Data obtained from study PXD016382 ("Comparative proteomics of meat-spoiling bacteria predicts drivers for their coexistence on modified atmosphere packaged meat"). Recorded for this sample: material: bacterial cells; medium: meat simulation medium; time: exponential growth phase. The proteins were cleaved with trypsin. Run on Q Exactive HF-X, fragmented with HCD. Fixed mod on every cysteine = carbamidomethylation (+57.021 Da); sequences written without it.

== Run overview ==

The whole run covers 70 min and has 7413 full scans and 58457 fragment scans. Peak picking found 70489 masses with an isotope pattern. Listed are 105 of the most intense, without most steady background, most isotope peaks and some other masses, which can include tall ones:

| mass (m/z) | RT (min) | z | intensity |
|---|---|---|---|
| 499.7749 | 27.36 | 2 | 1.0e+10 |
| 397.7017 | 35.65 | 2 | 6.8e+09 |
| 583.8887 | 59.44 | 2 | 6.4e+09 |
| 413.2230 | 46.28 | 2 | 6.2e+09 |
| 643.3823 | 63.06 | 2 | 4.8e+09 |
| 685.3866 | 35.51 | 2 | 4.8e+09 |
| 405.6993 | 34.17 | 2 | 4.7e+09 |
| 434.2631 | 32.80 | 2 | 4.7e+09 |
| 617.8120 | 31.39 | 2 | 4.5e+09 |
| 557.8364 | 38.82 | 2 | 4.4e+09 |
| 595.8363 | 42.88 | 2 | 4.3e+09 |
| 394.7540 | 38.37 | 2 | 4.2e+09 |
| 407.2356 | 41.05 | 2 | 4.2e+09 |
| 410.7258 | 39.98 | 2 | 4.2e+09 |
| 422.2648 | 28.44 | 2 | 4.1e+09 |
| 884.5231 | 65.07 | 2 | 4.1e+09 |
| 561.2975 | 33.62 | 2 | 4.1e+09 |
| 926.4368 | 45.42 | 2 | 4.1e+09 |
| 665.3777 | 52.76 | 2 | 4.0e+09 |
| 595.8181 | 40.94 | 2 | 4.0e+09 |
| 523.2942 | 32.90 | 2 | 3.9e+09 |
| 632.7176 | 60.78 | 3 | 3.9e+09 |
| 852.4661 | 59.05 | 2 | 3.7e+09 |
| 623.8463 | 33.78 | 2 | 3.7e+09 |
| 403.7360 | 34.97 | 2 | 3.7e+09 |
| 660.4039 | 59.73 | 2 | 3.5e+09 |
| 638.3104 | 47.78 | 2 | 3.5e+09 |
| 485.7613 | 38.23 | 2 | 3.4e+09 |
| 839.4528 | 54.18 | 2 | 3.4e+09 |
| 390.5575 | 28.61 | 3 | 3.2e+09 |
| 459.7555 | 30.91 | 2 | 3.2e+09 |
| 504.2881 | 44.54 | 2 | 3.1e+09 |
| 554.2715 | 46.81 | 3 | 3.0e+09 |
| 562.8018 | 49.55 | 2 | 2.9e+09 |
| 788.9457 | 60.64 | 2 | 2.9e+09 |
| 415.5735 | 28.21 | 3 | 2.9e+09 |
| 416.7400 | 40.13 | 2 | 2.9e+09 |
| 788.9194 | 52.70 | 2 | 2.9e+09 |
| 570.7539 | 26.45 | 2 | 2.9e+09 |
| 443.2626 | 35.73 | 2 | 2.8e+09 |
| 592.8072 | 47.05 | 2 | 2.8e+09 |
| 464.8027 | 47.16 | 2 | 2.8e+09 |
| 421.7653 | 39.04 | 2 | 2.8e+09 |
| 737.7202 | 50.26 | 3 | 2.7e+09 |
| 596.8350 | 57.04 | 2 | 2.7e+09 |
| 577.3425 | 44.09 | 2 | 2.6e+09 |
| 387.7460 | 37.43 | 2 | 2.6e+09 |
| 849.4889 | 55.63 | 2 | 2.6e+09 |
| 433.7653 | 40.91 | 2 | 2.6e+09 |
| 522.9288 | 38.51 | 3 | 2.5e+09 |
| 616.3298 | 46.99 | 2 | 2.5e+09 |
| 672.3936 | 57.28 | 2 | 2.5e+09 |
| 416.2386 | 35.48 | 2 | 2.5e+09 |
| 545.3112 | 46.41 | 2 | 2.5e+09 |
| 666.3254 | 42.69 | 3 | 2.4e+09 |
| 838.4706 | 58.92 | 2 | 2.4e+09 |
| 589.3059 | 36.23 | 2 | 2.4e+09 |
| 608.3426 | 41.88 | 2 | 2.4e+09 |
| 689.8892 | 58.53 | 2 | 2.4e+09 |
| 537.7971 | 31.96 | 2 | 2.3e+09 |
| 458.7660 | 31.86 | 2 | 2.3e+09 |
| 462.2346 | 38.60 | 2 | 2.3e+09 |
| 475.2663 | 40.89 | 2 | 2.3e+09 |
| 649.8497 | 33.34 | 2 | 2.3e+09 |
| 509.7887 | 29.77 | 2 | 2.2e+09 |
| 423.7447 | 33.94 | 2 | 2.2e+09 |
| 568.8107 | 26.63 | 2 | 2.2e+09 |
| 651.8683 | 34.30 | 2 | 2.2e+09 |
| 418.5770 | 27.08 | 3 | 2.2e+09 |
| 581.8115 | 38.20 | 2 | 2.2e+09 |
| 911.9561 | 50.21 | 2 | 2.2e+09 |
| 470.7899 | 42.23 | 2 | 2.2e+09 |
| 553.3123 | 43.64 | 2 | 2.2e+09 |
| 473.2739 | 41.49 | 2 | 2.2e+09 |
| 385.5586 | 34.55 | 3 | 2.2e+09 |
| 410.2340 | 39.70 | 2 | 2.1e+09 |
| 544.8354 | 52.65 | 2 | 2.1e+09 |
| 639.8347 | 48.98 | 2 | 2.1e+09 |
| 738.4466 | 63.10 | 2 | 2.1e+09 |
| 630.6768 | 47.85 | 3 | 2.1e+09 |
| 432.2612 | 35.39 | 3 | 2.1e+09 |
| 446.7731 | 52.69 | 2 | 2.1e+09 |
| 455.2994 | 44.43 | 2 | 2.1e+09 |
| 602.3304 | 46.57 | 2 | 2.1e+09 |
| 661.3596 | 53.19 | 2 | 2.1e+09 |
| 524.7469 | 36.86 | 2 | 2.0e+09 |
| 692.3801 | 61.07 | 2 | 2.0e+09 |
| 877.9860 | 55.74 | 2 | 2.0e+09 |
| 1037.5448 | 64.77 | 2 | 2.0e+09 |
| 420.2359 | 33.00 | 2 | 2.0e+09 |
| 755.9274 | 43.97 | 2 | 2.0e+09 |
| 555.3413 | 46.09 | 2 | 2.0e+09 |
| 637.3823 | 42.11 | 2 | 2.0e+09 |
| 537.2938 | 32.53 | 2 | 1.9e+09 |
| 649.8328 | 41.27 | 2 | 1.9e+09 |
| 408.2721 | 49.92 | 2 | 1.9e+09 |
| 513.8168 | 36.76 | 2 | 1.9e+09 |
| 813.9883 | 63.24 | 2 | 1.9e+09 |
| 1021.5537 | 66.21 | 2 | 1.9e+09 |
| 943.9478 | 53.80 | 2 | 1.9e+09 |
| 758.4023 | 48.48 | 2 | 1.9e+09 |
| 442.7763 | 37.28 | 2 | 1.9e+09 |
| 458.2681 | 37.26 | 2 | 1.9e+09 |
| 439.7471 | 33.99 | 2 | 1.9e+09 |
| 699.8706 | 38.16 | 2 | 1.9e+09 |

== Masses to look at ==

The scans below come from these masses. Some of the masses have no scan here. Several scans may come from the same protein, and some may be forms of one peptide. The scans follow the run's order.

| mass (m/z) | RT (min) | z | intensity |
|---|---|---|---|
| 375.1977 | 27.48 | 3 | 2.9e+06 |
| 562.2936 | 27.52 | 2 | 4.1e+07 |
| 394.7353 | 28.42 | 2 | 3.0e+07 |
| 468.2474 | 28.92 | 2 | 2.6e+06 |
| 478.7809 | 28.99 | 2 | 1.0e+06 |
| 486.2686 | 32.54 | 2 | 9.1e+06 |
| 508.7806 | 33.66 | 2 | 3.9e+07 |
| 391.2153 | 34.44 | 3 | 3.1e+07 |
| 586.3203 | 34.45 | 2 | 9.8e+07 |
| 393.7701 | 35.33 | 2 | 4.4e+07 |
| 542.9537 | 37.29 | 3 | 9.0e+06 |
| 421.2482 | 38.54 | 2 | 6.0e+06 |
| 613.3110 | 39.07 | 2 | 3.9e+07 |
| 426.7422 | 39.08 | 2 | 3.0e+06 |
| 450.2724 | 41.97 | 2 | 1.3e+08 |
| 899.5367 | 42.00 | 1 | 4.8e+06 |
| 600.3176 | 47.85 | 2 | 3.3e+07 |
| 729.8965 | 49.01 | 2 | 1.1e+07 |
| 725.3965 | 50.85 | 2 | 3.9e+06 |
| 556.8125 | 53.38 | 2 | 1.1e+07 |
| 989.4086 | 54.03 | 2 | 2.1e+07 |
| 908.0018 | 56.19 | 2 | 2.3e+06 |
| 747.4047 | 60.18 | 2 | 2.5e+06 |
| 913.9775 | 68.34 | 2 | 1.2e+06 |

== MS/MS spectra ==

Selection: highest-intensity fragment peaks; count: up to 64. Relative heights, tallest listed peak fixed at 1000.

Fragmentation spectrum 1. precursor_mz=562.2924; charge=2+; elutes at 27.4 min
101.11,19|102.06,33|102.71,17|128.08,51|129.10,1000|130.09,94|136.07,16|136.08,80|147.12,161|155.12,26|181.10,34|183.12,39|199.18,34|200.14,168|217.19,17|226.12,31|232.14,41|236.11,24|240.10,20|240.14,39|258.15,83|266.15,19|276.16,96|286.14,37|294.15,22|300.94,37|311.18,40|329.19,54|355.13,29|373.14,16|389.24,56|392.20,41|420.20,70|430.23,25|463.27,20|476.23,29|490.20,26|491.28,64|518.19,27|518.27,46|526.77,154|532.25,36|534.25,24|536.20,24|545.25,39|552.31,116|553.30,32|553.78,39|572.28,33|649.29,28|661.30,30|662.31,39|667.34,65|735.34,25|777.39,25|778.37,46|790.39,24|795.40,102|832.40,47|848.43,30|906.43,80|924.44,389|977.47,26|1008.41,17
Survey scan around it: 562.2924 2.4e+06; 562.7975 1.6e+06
Match: AKEQDYLEK
Estimated confidence: 99%
Close rivals: n/a
Fragment matches:
101.11 immonium K
102.06 immonium E
129.10 y1-H2O
130.09 y1-NH3
136.08 immonium Y
147.12 y1
183.12 b2-NH3
200.14 b2
258.15 y2-H2O
276.16 y2
311.18 b3-H2O
329.19 b3
355.13 internal EQD-H2O
373.14 internal EQD
389.24 y3
526.77 y8++
536.20 internal EQDY
552.31 y4
553.78 parent-NH3++
572.28 b5
667.34 y5
735.34 b6
777.39 y6-H2O
778.37 y6-NH3
795.40 y6
848.43 b7
906.43 y7-H2O
924.44 y7
977.47 b8

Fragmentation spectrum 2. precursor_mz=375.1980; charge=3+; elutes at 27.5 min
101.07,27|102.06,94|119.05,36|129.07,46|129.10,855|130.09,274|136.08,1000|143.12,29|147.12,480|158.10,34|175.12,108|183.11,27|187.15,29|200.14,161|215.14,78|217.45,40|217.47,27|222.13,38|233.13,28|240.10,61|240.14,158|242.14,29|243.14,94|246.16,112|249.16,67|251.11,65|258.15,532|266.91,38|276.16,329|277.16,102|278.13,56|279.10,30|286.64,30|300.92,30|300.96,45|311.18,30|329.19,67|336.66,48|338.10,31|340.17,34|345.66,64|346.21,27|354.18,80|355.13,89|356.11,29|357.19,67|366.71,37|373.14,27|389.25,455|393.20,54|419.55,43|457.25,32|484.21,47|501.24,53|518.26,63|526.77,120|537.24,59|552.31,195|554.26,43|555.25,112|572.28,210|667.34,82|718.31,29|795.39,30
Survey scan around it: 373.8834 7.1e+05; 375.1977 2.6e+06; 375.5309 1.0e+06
Same neutral mass as scan 1, in a different charge state and at about the same time. Recurring here: scan 1's b3, b5, y1, y2, y3, y4, y5 and y8++.
Match: AKEQDYLEK
Estimated confidence: 99%
Close rivals: n/a
Fragment matches:
101.07 immonium Q
102.06 immonium E
129.10 y1-H2O
130.09 y1-NH3
136.08 immonium Y
147.12 y1
183.11 b2-NH3
200.14 b2
215.14 internal LE-CO
243.14 internal LE
249.16 internal YL-CO
251.11 internal DY-CO
258.15 y2-H2O
276.16 y2
277.16 internal YL
278.13 b5-NH3++
279.10 internal DY
286.64 b5++
311.18 b3-H2O
329.19 b3
355.13 internal EQD-H2O
373.14 internal EQD
389.25 y3
457.25 b4
501.24 internal KEQD
518.26 y8-NH3++
526.77 y8++
552.31 y4
554.26 b5-H2O
555.25 b5-NH3
572.28 b5
667.34 y5
718.31 b6-NH3

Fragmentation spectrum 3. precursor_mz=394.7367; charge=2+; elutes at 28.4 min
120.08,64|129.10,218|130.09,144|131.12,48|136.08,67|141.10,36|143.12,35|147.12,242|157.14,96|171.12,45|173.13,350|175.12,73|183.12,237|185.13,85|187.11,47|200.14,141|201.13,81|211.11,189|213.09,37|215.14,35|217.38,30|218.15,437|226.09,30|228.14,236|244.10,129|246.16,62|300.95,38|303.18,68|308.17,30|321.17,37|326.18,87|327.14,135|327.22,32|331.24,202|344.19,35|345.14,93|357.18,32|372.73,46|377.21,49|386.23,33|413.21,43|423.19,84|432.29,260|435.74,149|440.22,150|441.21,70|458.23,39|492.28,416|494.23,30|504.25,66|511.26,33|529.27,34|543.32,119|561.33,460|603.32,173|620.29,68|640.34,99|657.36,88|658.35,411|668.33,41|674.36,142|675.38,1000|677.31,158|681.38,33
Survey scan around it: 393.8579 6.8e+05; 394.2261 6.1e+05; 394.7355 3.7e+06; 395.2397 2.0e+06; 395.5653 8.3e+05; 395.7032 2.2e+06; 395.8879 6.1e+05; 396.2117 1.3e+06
Match: LNETIAK
Estimated confidence: 99%
Close rivals: n/a
Fragment matches:
129.10 y1-H2O
130.09 y1-NH3
147.12 y1
157.14 internal IA-CO
185.13 internal IA
200.14 a2
201.13 y2-NH3
211.11 b2-NH3
215.14 internal TI
218.15 y2
226.09 internal NE-H2O
228.14 b2
244.10 internal NE
326.18 internal ETI-H2O
327.14 internal NET-H2O
331.24 y3
344.19 internal ETI
345.14 internal NET
357.18 b3
386.23 parent-NH3++
432.29 y4
440.22 b4-H2O
441.21 b4-NH3
458.23 b4
543.32 y5-H2O
561.33 y5
658.35 y6-NH3
675.38 y6

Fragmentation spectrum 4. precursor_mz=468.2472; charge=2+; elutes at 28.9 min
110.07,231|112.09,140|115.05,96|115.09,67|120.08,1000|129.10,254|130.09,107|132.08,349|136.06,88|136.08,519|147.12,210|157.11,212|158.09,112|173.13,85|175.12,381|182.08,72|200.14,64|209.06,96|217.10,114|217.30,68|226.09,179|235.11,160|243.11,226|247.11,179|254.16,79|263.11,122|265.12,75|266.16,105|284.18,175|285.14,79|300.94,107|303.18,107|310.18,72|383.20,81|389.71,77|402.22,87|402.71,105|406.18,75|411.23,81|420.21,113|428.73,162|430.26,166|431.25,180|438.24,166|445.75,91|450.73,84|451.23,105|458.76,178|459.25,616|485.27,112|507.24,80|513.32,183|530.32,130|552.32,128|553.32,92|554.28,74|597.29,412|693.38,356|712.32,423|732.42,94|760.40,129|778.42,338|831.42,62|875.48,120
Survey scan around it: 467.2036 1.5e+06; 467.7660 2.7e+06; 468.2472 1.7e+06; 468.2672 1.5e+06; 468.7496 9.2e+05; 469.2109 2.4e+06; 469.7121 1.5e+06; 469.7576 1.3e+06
Match: NQYVFHK
Estimated confidence: 99%
Close rivals: n/a
Fragment matches:
110.07 immonium H
120.08 immonium F
129.10 y1-H2O
130.09 y1-NH3
136.08 immonium Y
147.12 y1
226.09 b2-NH3
243.11 b2
266.16 y2-H2O
284.18 y2
402.71 y6-NH3++
406.18 b3
411.23 y6++
431.25 y3
530.32 y4
693.38 y5

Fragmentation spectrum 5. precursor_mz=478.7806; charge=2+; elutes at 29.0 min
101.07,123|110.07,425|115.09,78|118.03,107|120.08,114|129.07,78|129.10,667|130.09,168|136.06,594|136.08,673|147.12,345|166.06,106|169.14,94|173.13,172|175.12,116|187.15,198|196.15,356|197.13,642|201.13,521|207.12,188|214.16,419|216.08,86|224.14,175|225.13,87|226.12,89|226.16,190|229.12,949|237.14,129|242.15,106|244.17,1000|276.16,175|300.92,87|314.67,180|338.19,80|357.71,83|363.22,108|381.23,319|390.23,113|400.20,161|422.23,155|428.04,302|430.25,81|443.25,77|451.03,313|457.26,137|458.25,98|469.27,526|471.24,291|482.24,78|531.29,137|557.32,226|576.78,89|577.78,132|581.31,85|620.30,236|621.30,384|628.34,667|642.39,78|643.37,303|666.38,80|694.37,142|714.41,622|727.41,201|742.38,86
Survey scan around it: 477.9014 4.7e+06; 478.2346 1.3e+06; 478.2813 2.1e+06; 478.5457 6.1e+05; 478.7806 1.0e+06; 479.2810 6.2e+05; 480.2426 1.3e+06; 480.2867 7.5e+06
Match: none found

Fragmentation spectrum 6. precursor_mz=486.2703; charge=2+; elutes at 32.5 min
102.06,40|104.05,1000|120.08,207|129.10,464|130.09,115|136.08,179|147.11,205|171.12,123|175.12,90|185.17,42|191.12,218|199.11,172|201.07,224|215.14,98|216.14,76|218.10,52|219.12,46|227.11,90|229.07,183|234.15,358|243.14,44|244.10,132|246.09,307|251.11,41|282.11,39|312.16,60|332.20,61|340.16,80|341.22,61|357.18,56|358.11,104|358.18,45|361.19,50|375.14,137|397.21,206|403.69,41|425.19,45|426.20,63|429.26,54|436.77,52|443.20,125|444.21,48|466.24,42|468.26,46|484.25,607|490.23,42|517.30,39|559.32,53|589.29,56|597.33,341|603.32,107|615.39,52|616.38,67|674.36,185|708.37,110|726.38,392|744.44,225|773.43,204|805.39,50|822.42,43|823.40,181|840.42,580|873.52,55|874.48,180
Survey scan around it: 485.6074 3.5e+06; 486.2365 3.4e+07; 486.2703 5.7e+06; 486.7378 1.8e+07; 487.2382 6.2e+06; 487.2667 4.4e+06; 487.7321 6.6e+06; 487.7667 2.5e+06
Match: PTGIIEGER
Estimated confidence: 90%
Close rivals: n/a
Fragment matches:
102.06 immonium E
171.12 a2
175.12 y1
199.11 b2
361.19 y3
490.23 y4
603.32 y5
773.43 y7
874.48 y8

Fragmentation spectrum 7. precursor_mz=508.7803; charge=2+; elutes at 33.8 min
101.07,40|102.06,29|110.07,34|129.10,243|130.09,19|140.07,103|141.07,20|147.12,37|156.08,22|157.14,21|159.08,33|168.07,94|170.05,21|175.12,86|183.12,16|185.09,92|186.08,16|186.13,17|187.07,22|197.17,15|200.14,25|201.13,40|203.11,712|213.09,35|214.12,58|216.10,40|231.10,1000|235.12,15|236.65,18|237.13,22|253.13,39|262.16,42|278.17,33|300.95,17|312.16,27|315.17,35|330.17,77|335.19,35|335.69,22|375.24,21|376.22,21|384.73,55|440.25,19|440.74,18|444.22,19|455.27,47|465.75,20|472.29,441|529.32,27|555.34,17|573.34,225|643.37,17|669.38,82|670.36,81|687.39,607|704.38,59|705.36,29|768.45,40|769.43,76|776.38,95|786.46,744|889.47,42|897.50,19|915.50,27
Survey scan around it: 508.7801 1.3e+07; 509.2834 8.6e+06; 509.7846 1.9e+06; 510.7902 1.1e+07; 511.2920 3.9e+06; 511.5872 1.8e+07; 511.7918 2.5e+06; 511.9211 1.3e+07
Match: TEVNTPLSR
Estimated confidence: 99%
Close rivals: n/a
Fragment matches:
102.06 immonium E
175.12 y1
183.12 internal LS-H2O
186.13 internal VN-CO
201.13 internal LS
203.11 a2
213.09 b2-H2O
214.12 internal VN
216.10 internal NT
231.10 b2
236.65 y4++
262.16 y2
278.17 y5-H2O++
312.16 b3-H2O
315.17 internal VNT
330.17 b3
335.19 y6-H2O++
335.69 y6-NH3++
375.24 y3
384.73 y7-H2O++
455.27 y4-NH3
472.29 y4
555.34 y5-H2O
573.34 y5
669.38 y6-H2O
670.36 y6-NH3
687.39 y6
768.45 y7-H2O
769.43 y7-NH3
786.46 y7
897.50 y8-H2O
915.50 y8

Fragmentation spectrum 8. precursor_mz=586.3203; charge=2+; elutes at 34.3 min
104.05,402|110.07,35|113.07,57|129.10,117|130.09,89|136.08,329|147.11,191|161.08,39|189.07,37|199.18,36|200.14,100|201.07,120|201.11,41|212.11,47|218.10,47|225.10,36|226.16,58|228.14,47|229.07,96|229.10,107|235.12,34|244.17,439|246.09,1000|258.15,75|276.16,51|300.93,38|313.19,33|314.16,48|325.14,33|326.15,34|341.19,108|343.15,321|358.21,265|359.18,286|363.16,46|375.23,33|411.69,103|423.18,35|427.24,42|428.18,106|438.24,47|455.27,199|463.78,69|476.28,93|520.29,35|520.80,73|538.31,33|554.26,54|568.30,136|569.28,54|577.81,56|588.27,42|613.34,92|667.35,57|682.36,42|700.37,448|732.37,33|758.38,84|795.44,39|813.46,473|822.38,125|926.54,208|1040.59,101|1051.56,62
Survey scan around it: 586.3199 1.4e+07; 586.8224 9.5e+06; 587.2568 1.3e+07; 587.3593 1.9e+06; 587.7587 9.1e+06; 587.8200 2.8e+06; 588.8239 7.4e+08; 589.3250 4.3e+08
Match: MNIISHTVEK
Estimated confidence: 99%
Close rivals: n/a
Fragment matches:
104.05 immonium M
110.07 immonium H
129.10 y1-H2O
130.09 y1-NH3
147.11 y1
200.14 internal NI-CO
218.10 a2
225.10 internal SH
228.14 internal NI
229.07 b2-NH3
246.09 b2
258.15 y2-H2O
276.16 y2
359.18 b3
375.23 y3
463.78 y8++
476.28 y4
520.80 y9++
577.81 parent-NH3++
613.34 y5
682.36 y6-H2O
700.37 y6
795.44 y7-H2O
813.46 y7
926.54 y8
1040.59 y9

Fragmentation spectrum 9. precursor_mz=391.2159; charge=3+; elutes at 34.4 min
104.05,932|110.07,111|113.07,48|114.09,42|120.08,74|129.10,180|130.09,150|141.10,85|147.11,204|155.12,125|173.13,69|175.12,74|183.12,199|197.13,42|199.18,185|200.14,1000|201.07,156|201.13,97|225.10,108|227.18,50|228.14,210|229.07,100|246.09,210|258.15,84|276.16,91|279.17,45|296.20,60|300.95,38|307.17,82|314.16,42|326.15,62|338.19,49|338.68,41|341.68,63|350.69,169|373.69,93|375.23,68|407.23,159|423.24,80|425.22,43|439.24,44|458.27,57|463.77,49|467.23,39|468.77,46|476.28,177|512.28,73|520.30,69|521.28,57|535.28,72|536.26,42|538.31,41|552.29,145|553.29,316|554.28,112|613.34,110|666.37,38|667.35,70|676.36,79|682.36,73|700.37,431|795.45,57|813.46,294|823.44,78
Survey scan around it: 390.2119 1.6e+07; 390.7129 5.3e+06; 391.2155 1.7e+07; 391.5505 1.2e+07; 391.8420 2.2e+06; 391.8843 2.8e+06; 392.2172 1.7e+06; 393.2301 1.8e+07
The same neutral mass as scan 8, in a different charge state and at about the same time. The peaks in common include scan 8's y1, y2, y3, y4, y5, y6, y7 and y8++.
Match: MNIISHTVEK
Estimated confidence: 99%
Close rivals: n/a
Fragment matches:
104.05 immonium M
110.07 immonium H
129.10 y1-H2O
130.09 y1-NH3
147.11 y1
173.13 internal IS-CO
183.12 internal IS-H2O
199.18 internal II-CO
200.14 internal NI-CO
201.13 internal IS
225.10 internal SH
227.18 internal II
228.14 internal NI
229.07 b2-NH3
246.09 b2
258.15 y2-H2O
276.16 y2
307.17 y5++
326.15 internal SHT
338.19 internal ISH
341.68 y6-H2O++
350.69 y6++
375.23 y3
407.23 y7++
425.22 internal SHTV
439.24 internal ISHT
458.27 y4-H2O
463.77 y8++
467.23 internal HTVE
476.28 y4
512.28 y9-NH3++
613.34 y5
682.36 y6-H2O
700.37 y6
795.45 y7-H2O
813.46 y7

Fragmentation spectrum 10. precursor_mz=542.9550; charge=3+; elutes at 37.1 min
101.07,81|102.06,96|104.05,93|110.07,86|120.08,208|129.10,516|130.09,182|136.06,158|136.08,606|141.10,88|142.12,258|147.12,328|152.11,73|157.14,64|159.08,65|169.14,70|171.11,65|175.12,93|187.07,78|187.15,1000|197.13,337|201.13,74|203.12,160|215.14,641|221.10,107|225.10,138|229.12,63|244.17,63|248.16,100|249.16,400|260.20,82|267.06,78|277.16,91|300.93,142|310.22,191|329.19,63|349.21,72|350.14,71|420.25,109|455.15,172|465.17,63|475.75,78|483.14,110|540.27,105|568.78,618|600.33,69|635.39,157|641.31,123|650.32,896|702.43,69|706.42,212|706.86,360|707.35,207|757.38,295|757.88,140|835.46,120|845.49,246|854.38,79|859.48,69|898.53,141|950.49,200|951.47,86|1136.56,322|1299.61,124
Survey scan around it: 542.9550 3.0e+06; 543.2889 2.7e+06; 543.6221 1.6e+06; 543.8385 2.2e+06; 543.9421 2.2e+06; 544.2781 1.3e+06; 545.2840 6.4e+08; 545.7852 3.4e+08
Match: ITLYGEDEASKATTK
Estimated confidence: 99%
Close rivals: n/a
Fragment matches:
102.06 immonium E
129.10 y1-H2O
130.09 y1-NH3
136.08 immonium Y
147.12 y1
159.08 internal AS
187.07 internal GE
187.15 a2
197.13 b2-H2O
215.14 b2
221.10 internal YG
248.16 y2
249.16 internal LY-CO
277.16 internal LY
310.22 b3-H2O
349.21 y3
350.14 internal YGE
420.25 y4
465.17 internal YGED
475.75 y9++
540.27 y10++
568.78 y11++
635.39 y6
641.31 y12-H2O++
650.32 y12++
706.42 y7
706.86 y13++
757.38 y14++
835.46 y8
950.49 y9
1136.56 y11

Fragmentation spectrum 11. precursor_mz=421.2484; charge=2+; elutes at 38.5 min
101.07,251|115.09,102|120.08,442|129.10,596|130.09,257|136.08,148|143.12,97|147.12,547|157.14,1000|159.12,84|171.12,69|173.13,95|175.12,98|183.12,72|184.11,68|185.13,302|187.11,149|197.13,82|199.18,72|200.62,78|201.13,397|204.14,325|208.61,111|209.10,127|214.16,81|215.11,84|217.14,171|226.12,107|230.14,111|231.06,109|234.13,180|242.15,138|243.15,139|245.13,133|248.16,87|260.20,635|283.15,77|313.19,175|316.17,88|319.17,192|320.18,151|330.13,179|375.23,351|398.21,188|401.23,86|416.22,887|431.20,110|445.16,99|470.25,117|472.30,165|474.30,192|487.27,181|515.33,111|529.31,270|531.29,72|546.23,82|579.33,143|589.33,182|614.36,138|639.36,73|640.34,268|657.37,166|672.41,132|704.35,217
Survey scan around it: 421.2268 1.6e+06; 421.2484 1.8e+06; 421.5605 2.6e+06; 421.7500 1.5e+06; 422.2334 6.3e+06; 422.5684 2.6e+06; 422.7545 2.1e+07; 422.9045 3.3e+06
Match: ALQLPN[Deamidated]GK
Estimated confidence: 99%
Close rivals: n/a
Fragment matches:
101.07 immonium Q
129.10 y1-H2O
130.09 y1-NH3
147.12 y1
157.14 a2
185.13 b2
187.11 y2-NH3
204.14 y2
208.61 y4++
313.19 b3
319.17 y3
398.21 y4-H2O
416.22 y4
529.31 y5
640.34 y6-NH3
657.37 y6

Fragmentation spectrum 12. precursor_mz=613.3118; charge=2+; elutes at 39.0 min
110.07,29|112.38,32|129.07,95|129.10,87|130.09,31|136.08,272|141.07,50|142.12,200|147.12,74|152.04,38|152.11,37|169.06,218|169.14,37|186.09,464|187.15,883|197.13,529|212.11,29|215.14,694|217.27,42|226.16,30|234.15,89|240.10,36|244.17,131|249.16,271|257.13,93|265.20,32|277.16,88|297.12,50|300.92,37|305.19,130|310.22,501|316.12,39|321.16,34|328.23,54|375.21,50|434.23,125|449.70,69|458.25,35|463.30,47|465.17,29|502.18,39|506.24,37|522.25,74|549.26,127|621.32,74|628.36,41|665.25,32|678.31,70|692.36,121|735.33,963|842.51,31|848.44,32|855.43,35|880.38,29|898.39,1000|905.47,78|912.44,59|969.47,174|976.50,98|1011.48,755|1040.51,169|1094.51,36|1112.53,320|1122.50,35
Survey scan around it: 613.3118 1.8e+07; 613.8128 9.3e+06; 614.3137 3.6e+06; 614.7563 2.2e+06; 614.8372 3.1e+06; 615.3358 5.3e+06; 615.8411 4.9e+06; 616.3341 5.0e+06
Compared with scan 10, the neutral mass is about 401.23 Da lighter. Recurring here: scan 10's b2 and y1. Moved by the same mass: that scan's y6 to 234.15 (y2 here), y7 to 305.19 (y3 here), y8 to 434.23 (y4 here), y9 to 549.26 (y5 here), y11 to 735.33 (y7 here).
Match: ITLYGEDEASK
Estimated confidence: 99%
Close rivals: n/a
Fragment matches:
129.10 y1-H2O
130.09 y1-NH3
136.08 immonium Y
147.12 y1
187.15 a2
197.13 b2-H2O
215.14 b2
234.15 y2
249.16 internal LY-CO
277.16 internal LY
305.19 y3
310.22 b3-H2O
316.12 internal DEA
328.23 b3
434.23 y4
449.70 y8++
465.17 internal YGED
506.24 y9++
549.26 y5
678.31 y6
735.33 y7
880.38 y8-H2O
898.39 y8
1011.48 y9
1094.51 y10-H2O
1112.53 y10

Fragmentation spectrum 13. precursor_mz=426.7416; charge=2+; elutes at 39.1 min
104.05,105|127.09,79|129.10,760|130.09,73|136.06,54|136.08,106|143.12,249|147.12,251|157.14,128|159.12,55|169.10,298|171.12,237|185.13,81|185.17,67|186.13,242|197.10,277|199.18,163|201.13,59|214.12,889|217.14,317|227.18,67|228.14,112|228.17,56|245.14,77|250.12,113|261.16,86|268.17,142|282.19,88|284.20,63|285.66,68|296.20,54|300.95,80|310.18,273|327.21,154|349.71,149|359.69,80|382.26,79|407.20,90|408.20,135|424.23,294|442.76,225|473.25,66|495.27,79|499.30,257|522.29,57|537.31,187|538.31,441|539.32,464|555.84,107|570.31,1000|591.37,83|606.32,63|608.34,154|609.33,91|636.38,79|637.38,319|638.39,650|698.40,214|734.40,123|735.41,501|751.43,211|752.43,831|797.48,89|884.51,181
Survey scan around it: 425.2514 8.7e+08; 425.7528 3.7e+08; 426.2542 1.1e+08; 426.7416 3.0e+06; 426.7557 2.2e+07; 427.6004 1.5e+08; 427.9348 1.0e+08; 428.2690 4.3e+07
Match: MLIAYNK
Estimated confidence: 90%
Close rivals: n/a
Fragment matches:
104.05 immonium M
129.10 y1-H2O
130.09 y1-NH3
136.08 immonium Y
147.12 y1
217.14 a2
245.14 b2
261.16 y2
407.20 y3-NH3
424.23 y3
495.27 y4
Apparently also in the isolation window: VAILSVKPGSGPR (3+), giving b2 171.12, b3 284.20, y5 473.25, y6 570.31, y7 698.40, y8 797.48, y9 884.51

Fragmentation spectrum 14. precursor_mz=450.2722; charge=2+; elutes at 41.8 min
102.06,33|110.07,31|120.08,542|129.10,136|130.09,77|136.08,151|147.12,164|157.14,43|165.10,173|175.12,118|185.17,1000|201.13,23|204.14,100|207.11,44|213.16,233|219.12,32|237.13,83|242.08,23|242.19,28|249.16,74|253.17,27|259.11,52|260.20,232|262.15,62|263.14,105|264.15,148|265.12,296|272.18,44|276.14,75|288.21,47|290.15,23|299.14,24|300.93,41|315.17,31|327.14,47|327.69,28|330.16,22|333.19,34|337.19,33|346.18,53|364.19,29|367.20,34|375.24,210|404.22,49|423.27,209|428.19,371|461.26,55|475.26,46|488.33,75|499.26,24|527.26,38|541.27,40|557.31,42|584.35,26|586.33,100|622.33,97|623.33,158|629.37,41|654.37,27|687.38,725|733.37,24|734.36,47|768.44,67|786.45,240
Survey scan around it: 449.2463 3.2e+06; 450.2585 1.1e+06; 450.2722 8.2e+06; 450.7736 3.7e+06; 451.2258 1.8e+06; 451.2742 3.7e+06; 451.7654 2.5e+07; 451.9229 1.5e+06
Match: IVTYYIK
Estimated confidence: 99%
Close rivals: n/a
Fragment matches:
129.10 y1-H2O
130.09 y1-NH3
136.08 immonium Y
147.12 y1
185.17 a2
201.13 internal VT
213.16 b2
237.13 internal TY-CO
242.19 y2-H2O
260.20 y2
265.12 internal TY
299.14 internal YY-CO
327.14 internal YY
346.18 internal VTY-H2O
364.19 internal VTY
423.27 y3
428.19 internal TYY
527.26 internal VTYY
586.33 y4
622.33 b5-H2O
687.38 y5
768.44 y6-H2O
786.45 y6

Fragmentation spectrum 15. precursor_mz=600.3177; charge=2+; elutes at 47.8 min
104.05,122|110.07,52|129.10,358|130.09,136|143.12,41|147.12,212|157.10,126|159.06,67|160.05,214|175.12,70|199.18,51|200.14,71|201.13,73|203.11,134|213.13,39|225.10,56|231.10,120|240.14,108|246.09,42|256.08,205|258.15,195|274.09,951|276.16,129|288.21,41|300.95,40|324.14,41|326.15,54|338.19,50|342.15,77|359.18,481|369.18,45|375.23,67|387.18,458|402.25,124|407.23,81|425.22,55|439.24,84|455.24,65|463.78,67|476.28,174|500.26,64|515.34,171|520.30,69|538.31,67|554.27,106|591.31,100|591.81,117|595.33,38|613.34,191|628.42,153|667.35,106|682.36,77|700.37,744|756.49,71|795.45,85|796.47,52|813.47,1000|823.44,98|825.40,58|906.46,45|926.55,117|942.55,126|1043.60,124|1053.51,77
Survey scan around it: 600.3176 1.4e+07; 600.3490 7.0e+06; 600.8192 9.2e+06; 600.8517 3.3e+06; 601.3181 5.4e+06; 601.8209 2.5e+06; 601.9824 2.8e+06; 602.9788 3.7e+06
Relative to scan 8, this peptide measures about 27.99 Da heavier. Recurring here: scan 8's y2, y3, y4, y5, y6, y7, y8 and y8++. Shifted by that mass: scan 8's b2 to 274.09, b3 to 387.18.
Match: [Formyl]-MNIISHTVEK
Estimated confidence: 90%
Close rivals: n/a
Fragment matches:
104.05 immonium M
110.07 immonium H
129.10 y1-H2O
130.09 y1-NH3
147.12 y1
160.05 b1
201.13 internal IS
225.10 internal SH
246.09 a2
256.08 b2-H2O
258.15 y2-H2O
274.09 b2
276.16 y2
326.15 internal SHT
338.19 internal ISH
359.18 a3
375.23 y3
387.18 b3
407.23 y7++
425.22 internal SHTV
439.24 internal ISHT
463.78 y8++
476.28 y4
500.26 b4
591.31 parent-H2O++
591.81 parent-NH3++
595.33 y5-H2O
613.34 y5
682.36 y6-H2O
700.37 y6
795.45 y7-H2O
813.47 y7
825.40 b7
906.46 b8-H2O
926.55 y8
1053.51 b9

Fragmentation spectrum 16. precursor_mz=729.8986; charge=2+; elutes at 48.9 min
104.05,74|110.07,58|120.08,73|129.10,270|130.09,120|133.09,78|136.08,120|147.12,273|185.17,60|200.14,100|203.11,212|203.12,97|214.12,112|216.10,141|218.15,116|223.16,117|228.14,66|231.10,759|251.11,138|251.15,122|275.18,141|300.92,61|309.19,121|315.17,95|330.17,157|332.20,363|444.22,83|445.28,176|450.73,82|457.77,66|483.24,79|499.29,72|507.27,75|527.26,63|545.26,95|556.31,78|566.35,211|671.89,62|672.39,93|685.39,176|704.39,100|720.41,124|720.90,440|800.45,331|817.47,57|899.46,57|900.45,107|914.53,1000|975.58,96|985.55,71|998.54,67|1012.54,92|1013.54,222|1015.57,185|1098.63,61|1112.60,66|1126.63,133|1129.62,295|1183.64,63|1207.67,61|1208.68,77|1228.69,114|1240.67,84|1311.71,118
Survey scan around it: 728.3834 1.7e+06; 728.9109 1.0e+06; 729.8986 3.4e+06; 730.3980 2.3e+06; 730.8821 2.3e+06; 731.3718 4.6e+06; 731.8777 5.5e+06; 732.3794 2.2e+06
Against scan 7, the neutral mass is about 442.24 Da heavier. Recurring here: that scan's b2 and b3. Shifted by that mass, divided by the ion's charge: that scan's y2 to 704.39 (y6 here), y3 to 817.47 (y7 here), y4 to 914.53 (y8 here), y4++ to 457.77 (y8++ here), y5 to 1015.57 (y9 here).
Match: TEVNTPLSRPITM
Estimated confidence: 99%
Close rivals: n/a
Fragment matches:
104.05 immonium M
203.11 a2
214.12 internal VN
216.10 internal NT
231.10 b2
251.11 y2
315.17 internal VNT
330.17 b3
444.22 b4
457.77 y8++
499.29 y9-H2O++
527.26 b5-H2O
545.26 b5
556.31 y10-H2O++
704.39 y6
800.45 y7-NH3
817.47 y7
914.53 y8
998.54 b9
1015.57 y9
1112.60 y10-NH3
1129.62 y10
1208.68 b11
1228.69 y11

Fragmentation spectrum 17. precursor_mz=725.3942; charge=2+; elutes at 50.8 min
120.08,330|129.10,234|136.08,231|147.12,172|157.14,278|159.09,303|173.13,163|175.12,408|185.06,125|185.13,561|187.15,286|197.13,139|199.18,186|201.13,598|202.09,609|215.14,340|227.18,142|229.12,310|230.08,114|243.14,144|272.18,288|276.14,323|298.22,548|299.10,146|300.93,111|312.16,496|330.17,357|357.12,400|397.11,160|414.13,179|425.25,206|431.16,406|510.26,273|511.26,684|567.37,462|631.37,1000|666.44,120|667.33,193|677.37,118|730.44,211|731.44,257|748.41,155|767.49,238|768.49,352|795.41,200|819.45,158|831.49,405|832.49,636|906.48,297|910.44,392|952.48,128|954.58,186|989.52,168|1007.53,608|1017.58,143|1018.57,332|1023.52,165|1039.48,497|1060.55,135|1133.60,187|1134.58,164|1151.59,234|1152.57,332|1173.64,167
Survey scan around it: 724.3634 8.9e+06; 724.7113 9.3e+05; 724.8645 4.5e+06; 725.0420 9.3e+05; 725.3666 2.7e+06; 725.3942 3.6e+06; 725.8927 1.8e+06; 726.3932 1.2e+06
Match: ALLLEN[Deamidated]QSYIER
Estimated confidence: 98%
Close rivals: n/a
Fragment matches:
136.08 immonium Y
157.14 a2
175.12 y1
185.13 b2
298.22 b3
795.41 y6
910.44 y7
1039.48 y8
1152.57 y9

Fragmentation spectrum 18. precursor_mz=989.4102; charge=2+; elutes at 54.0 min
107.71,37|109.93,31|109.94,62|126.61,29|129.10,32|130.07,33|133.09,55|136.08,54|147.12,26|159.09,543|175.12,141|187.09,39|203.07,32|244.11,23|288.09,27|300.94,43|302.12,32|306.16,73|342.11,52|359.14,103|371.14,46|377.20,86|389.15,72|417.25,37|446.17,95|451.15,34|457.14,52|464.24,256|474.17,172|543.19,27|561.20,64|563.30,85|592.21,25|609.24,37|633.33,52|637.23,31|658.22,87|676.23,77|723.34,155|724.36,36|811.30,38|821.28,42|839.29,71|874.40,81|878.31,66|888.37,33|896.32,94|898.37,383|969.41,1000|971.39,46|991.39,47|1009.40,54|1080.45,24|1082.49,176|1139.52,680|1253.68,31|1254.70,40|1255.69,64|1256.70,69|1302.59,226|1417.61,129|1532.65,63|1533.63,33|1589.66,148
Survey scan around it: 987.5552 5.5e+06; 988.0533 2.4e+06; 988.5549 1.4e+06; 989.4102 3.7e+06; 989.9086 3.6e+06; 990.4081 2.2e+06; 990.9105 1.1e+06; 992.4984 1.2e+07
Match: unidentified

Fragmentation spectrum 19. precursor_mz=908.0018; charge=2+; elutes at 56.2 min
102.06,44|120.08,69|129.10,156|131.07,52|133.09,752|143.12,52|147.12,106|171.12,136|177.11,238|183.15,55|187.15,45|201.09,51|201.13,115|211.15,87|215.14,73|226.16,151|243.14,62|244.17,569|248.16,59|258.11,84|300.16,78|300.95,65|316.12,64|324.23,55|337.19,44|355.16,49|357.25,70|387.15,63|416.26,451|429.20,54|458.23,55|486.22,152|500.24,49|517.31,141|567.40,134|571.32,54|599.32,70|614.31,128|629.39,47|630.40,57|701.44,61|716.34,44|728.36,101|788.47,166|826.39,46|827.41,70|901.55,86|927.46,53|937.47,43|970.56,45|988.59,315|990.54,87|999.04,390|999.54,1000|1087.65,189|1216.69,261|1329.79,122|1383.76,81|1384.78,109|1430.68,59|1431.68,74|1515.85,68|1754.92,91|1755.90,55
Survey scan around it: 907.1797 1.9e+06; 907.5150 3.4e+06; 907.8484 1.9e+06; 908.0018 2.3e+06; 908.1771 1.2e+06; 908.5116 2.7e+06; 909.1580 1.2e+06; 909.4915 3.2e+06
Match: VAEGEIEVSLSALTPATK
Estimated confidence: 99%
Close rivals: n/a
Fragment matches:
102.06 immonium E
129.10 y1-H2O
143.12 a2
147.12 y1
171.12 b2
248.16 y2
258.11 internal AEG
300.16 b3
316.12 internal EGE
387.15 internal AEGE
416.26 y4
429.20 internal EGEI
458.23 a5
486.22 b5
517.31 y5
571.32 a6
599.32 b6
630.40 y6
728.36 b7
788.47 y8
901.55 y9
970.56 y10-H2O
988.59 y10
1087.65 y11
1216.69 y12
1329.79 y13
1515.85 y15

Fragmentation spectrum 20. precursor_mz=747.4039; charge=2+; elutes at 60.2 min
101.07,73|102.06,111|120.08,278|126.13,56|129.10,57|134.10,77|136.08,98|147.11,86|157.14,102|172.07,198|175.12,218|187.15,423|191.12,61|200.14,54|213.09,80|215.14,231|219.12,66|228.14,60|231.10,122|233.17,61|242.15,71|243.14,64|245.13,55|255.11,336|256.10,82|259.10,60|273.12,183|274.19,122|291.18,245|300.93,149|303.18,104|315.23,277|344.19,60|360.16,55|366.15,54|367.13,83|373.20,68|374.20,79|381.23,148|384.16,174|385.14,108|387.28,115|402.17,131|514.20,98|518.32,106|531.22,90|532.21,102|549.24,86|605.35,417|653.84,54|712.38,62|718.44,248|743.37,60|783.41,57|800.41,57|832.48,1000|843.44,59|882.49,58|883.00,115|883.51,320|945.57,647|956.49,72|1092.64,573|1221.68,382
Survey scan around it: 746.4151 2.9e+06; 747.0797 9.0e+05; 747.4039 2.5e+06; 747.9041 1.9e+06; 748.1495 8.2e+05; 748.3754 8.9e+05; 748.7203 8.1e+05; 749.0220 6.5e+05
Match: NGTEFINLSMIVR
Estimated confidence: 99%
Close rivals: n/a
Fragment matches:
102.06 immonium E
120.08 immonium F
172.07 b2
175.12 y1
200.14 internal IN-CO
213.09 internal TE-H2O
228.14 internal IN
231.10 internal TE
245.13 internal MI
255.11 b3-H2O
256.10 b3-NH3
273.12 b3
274.19 y2
384.16 b4-H2O
385.14 b4-NH3
387.28 y3
402.17 b4
518.32 y4
531.22 b5-H2O
532.21 b5-NH3
549.24 b5
605.35 y5
718.44 y6
832.48 y7
945.57 y8
1092.64 y9
1221.68 y10
Apparently also in the isolation window: TLEEPPSNVIFILATTEPHK (3+), giving y1 147.11, b2 215.14, b3 344.19, y3 381.23, y6 712.38, y7 783.41

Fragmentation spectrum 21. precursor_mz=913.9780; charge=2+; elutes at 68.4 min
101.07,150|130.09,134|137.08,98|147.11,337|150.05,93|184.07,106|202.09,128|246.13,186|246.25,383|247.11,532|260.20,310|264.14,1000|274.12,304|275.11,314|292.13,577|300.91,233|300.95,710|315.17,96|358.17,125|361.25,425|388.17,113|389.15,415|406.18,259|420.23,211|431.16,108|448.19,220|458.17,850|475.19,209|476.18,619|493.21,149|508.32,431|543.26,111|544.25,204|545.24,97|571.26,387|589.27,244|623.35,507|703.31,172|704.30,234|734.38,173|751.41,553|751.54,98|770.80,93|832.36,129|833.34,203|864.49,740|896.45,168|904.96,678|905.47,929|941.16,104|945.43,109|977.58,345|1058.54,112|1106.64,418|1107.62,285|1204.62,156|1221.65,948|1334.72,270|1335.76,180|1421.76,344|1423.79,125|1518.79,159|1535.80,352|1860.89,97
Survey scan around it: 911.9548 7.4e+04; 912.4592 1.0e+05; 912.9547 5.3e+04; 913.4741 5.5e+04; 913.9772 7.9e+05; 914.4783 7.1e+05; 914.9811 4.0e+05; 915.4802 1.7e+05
Match: QYNSLDELLQDFTLK
Estimated confidence: 99%
Close rivals: n/a
Fragment matches:
101.07 a1
130.09 y1-NH3
147.11 y1
260.20 y2
264.14 a2
274.12 b2-H2O
275.11 b2-NH3
292.13 b2
315.17 internal NSL
358.17 internal LDE
361.25 y3
388.17 b3-H2O
389.15 b3-NH3
406.18 b3
475.19 b4-H2O
476.18 b4-NH3
493.21 b4
508.32 y4
589.27 b5-NH3
623.35 y5
703.31 b6-H2O
704.30 b6-NH3
734.38 y6-NH3
751.41 y6
832.36 b7-H2O
833.34 b7-NH3
864.49 y7
904.96 parent-H2O++
905.47 parent-NH3++
945.43 b8-H2O
977.58 y8
1058.54 b9-H2O
1106.64 y9
1204.62 y10-NH3
1221.65 y10
1334.72 y11
1421.76 y12
1518.79 y13-NH3
1535.80 y13

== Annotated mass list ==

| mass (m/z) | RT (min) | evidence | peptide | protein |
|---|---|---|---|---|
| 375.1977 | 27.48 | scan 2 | AKEQDYLEK | valS |
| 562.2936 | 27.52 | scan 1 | AKEQDYLEK | valS |
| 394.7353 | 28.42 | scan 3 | LNETIAK | valS |
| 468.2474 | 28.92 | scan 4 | NQYVFHK | DUF669 domain-containing protein (A0A291C159) |
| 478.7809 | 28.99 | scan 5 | unknown | - |
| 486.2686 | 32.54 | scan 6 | PTGIIEGER | Pullulanase (A0A2X0QCU2) |
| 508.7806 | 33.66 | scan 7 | TEVNTPLSR | valS |
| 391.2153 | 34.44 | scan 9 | MNIISHTVEK | Pullulanase (A0A2X0QCU2) |
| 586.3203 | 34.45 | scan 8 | MNIISHTVEK | Pullulanase (A0A2X0QCU2) |
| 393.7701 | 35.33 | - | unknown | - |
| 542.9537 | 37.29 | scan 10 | ITLYGEDEASKATTK | valS |
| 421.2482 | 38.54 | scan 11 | ALQLPN[Deamidated]GK | DUF669 domain-containing protein (A0A291C159) |
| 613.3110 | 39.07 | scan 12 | ITLYGEDEASK | valS |
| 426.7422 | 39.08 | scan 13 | MLIAYNK | BIG2 domain-containing protein (A0A1D2KDJ9) |
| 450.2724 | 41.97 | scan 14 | IVTYYIK | Pullulanase (A0A2X0QCU2) |
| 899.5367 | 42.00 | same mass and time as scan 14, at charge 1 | IVTYYIK | Pullulanase (A0A2X0QCU2) |
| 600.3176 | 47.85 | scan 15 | [Formyl]-MNIISHTVEK | Pullulanase (A0A2X0QCU2) |
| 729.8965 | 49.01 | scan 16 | TEVNTPLSRPITM | valS |
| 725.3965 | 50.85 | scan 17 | ALLLEN[Deamidated]QSYIER | valS |
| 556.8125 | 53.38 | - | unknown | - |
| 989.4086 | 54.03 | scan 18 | unknown | - |
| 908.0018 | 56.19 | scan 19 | VAEGEIEVSLSALTPATK | BIG2 domain-containing protein (A0A1D2KDJ9) |
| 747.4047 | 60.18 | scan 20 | NGTEFINLSMIVR | DUF669 domain-containing protein (A0A291C159) |
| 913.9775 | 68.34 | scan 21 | QYNSLDELLQDFTLK | DUF669 domain-containing protein (A0A291C159) |

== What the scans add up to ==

- Scans 1, 2, 3, 7, 10, 12, 16 and 17: 7 peptides of Valine--tRNA ligase (valS, A0A291C1F8). These scans cover residues 613-619, 654-668, 740-752, 763-774 and 857-865 of its 879 residues.
- Scans 4, 11, 20 and 21: 4 peptides of DUF669 domain-containing protein (CNY62_02560, A0A291C159). These scans cover residues 33-45, 54-60 and 81-103 of its 168 residues.
- Scans 6, 8, 9, 14 and 15: 3 peptides of Pullulanase (BTBSAS_10323, A0A2X0QCU2). These scans cover residues 1-10, 14-22 and 58-64 of its 98 residues.
- Scans 13 and 19: 2 peptides of BIG2 domain-containing protein (CNY62_02435, A0A1D2KDJ9). These scans cover residues 1-7 and 12-29 of its 142 residues.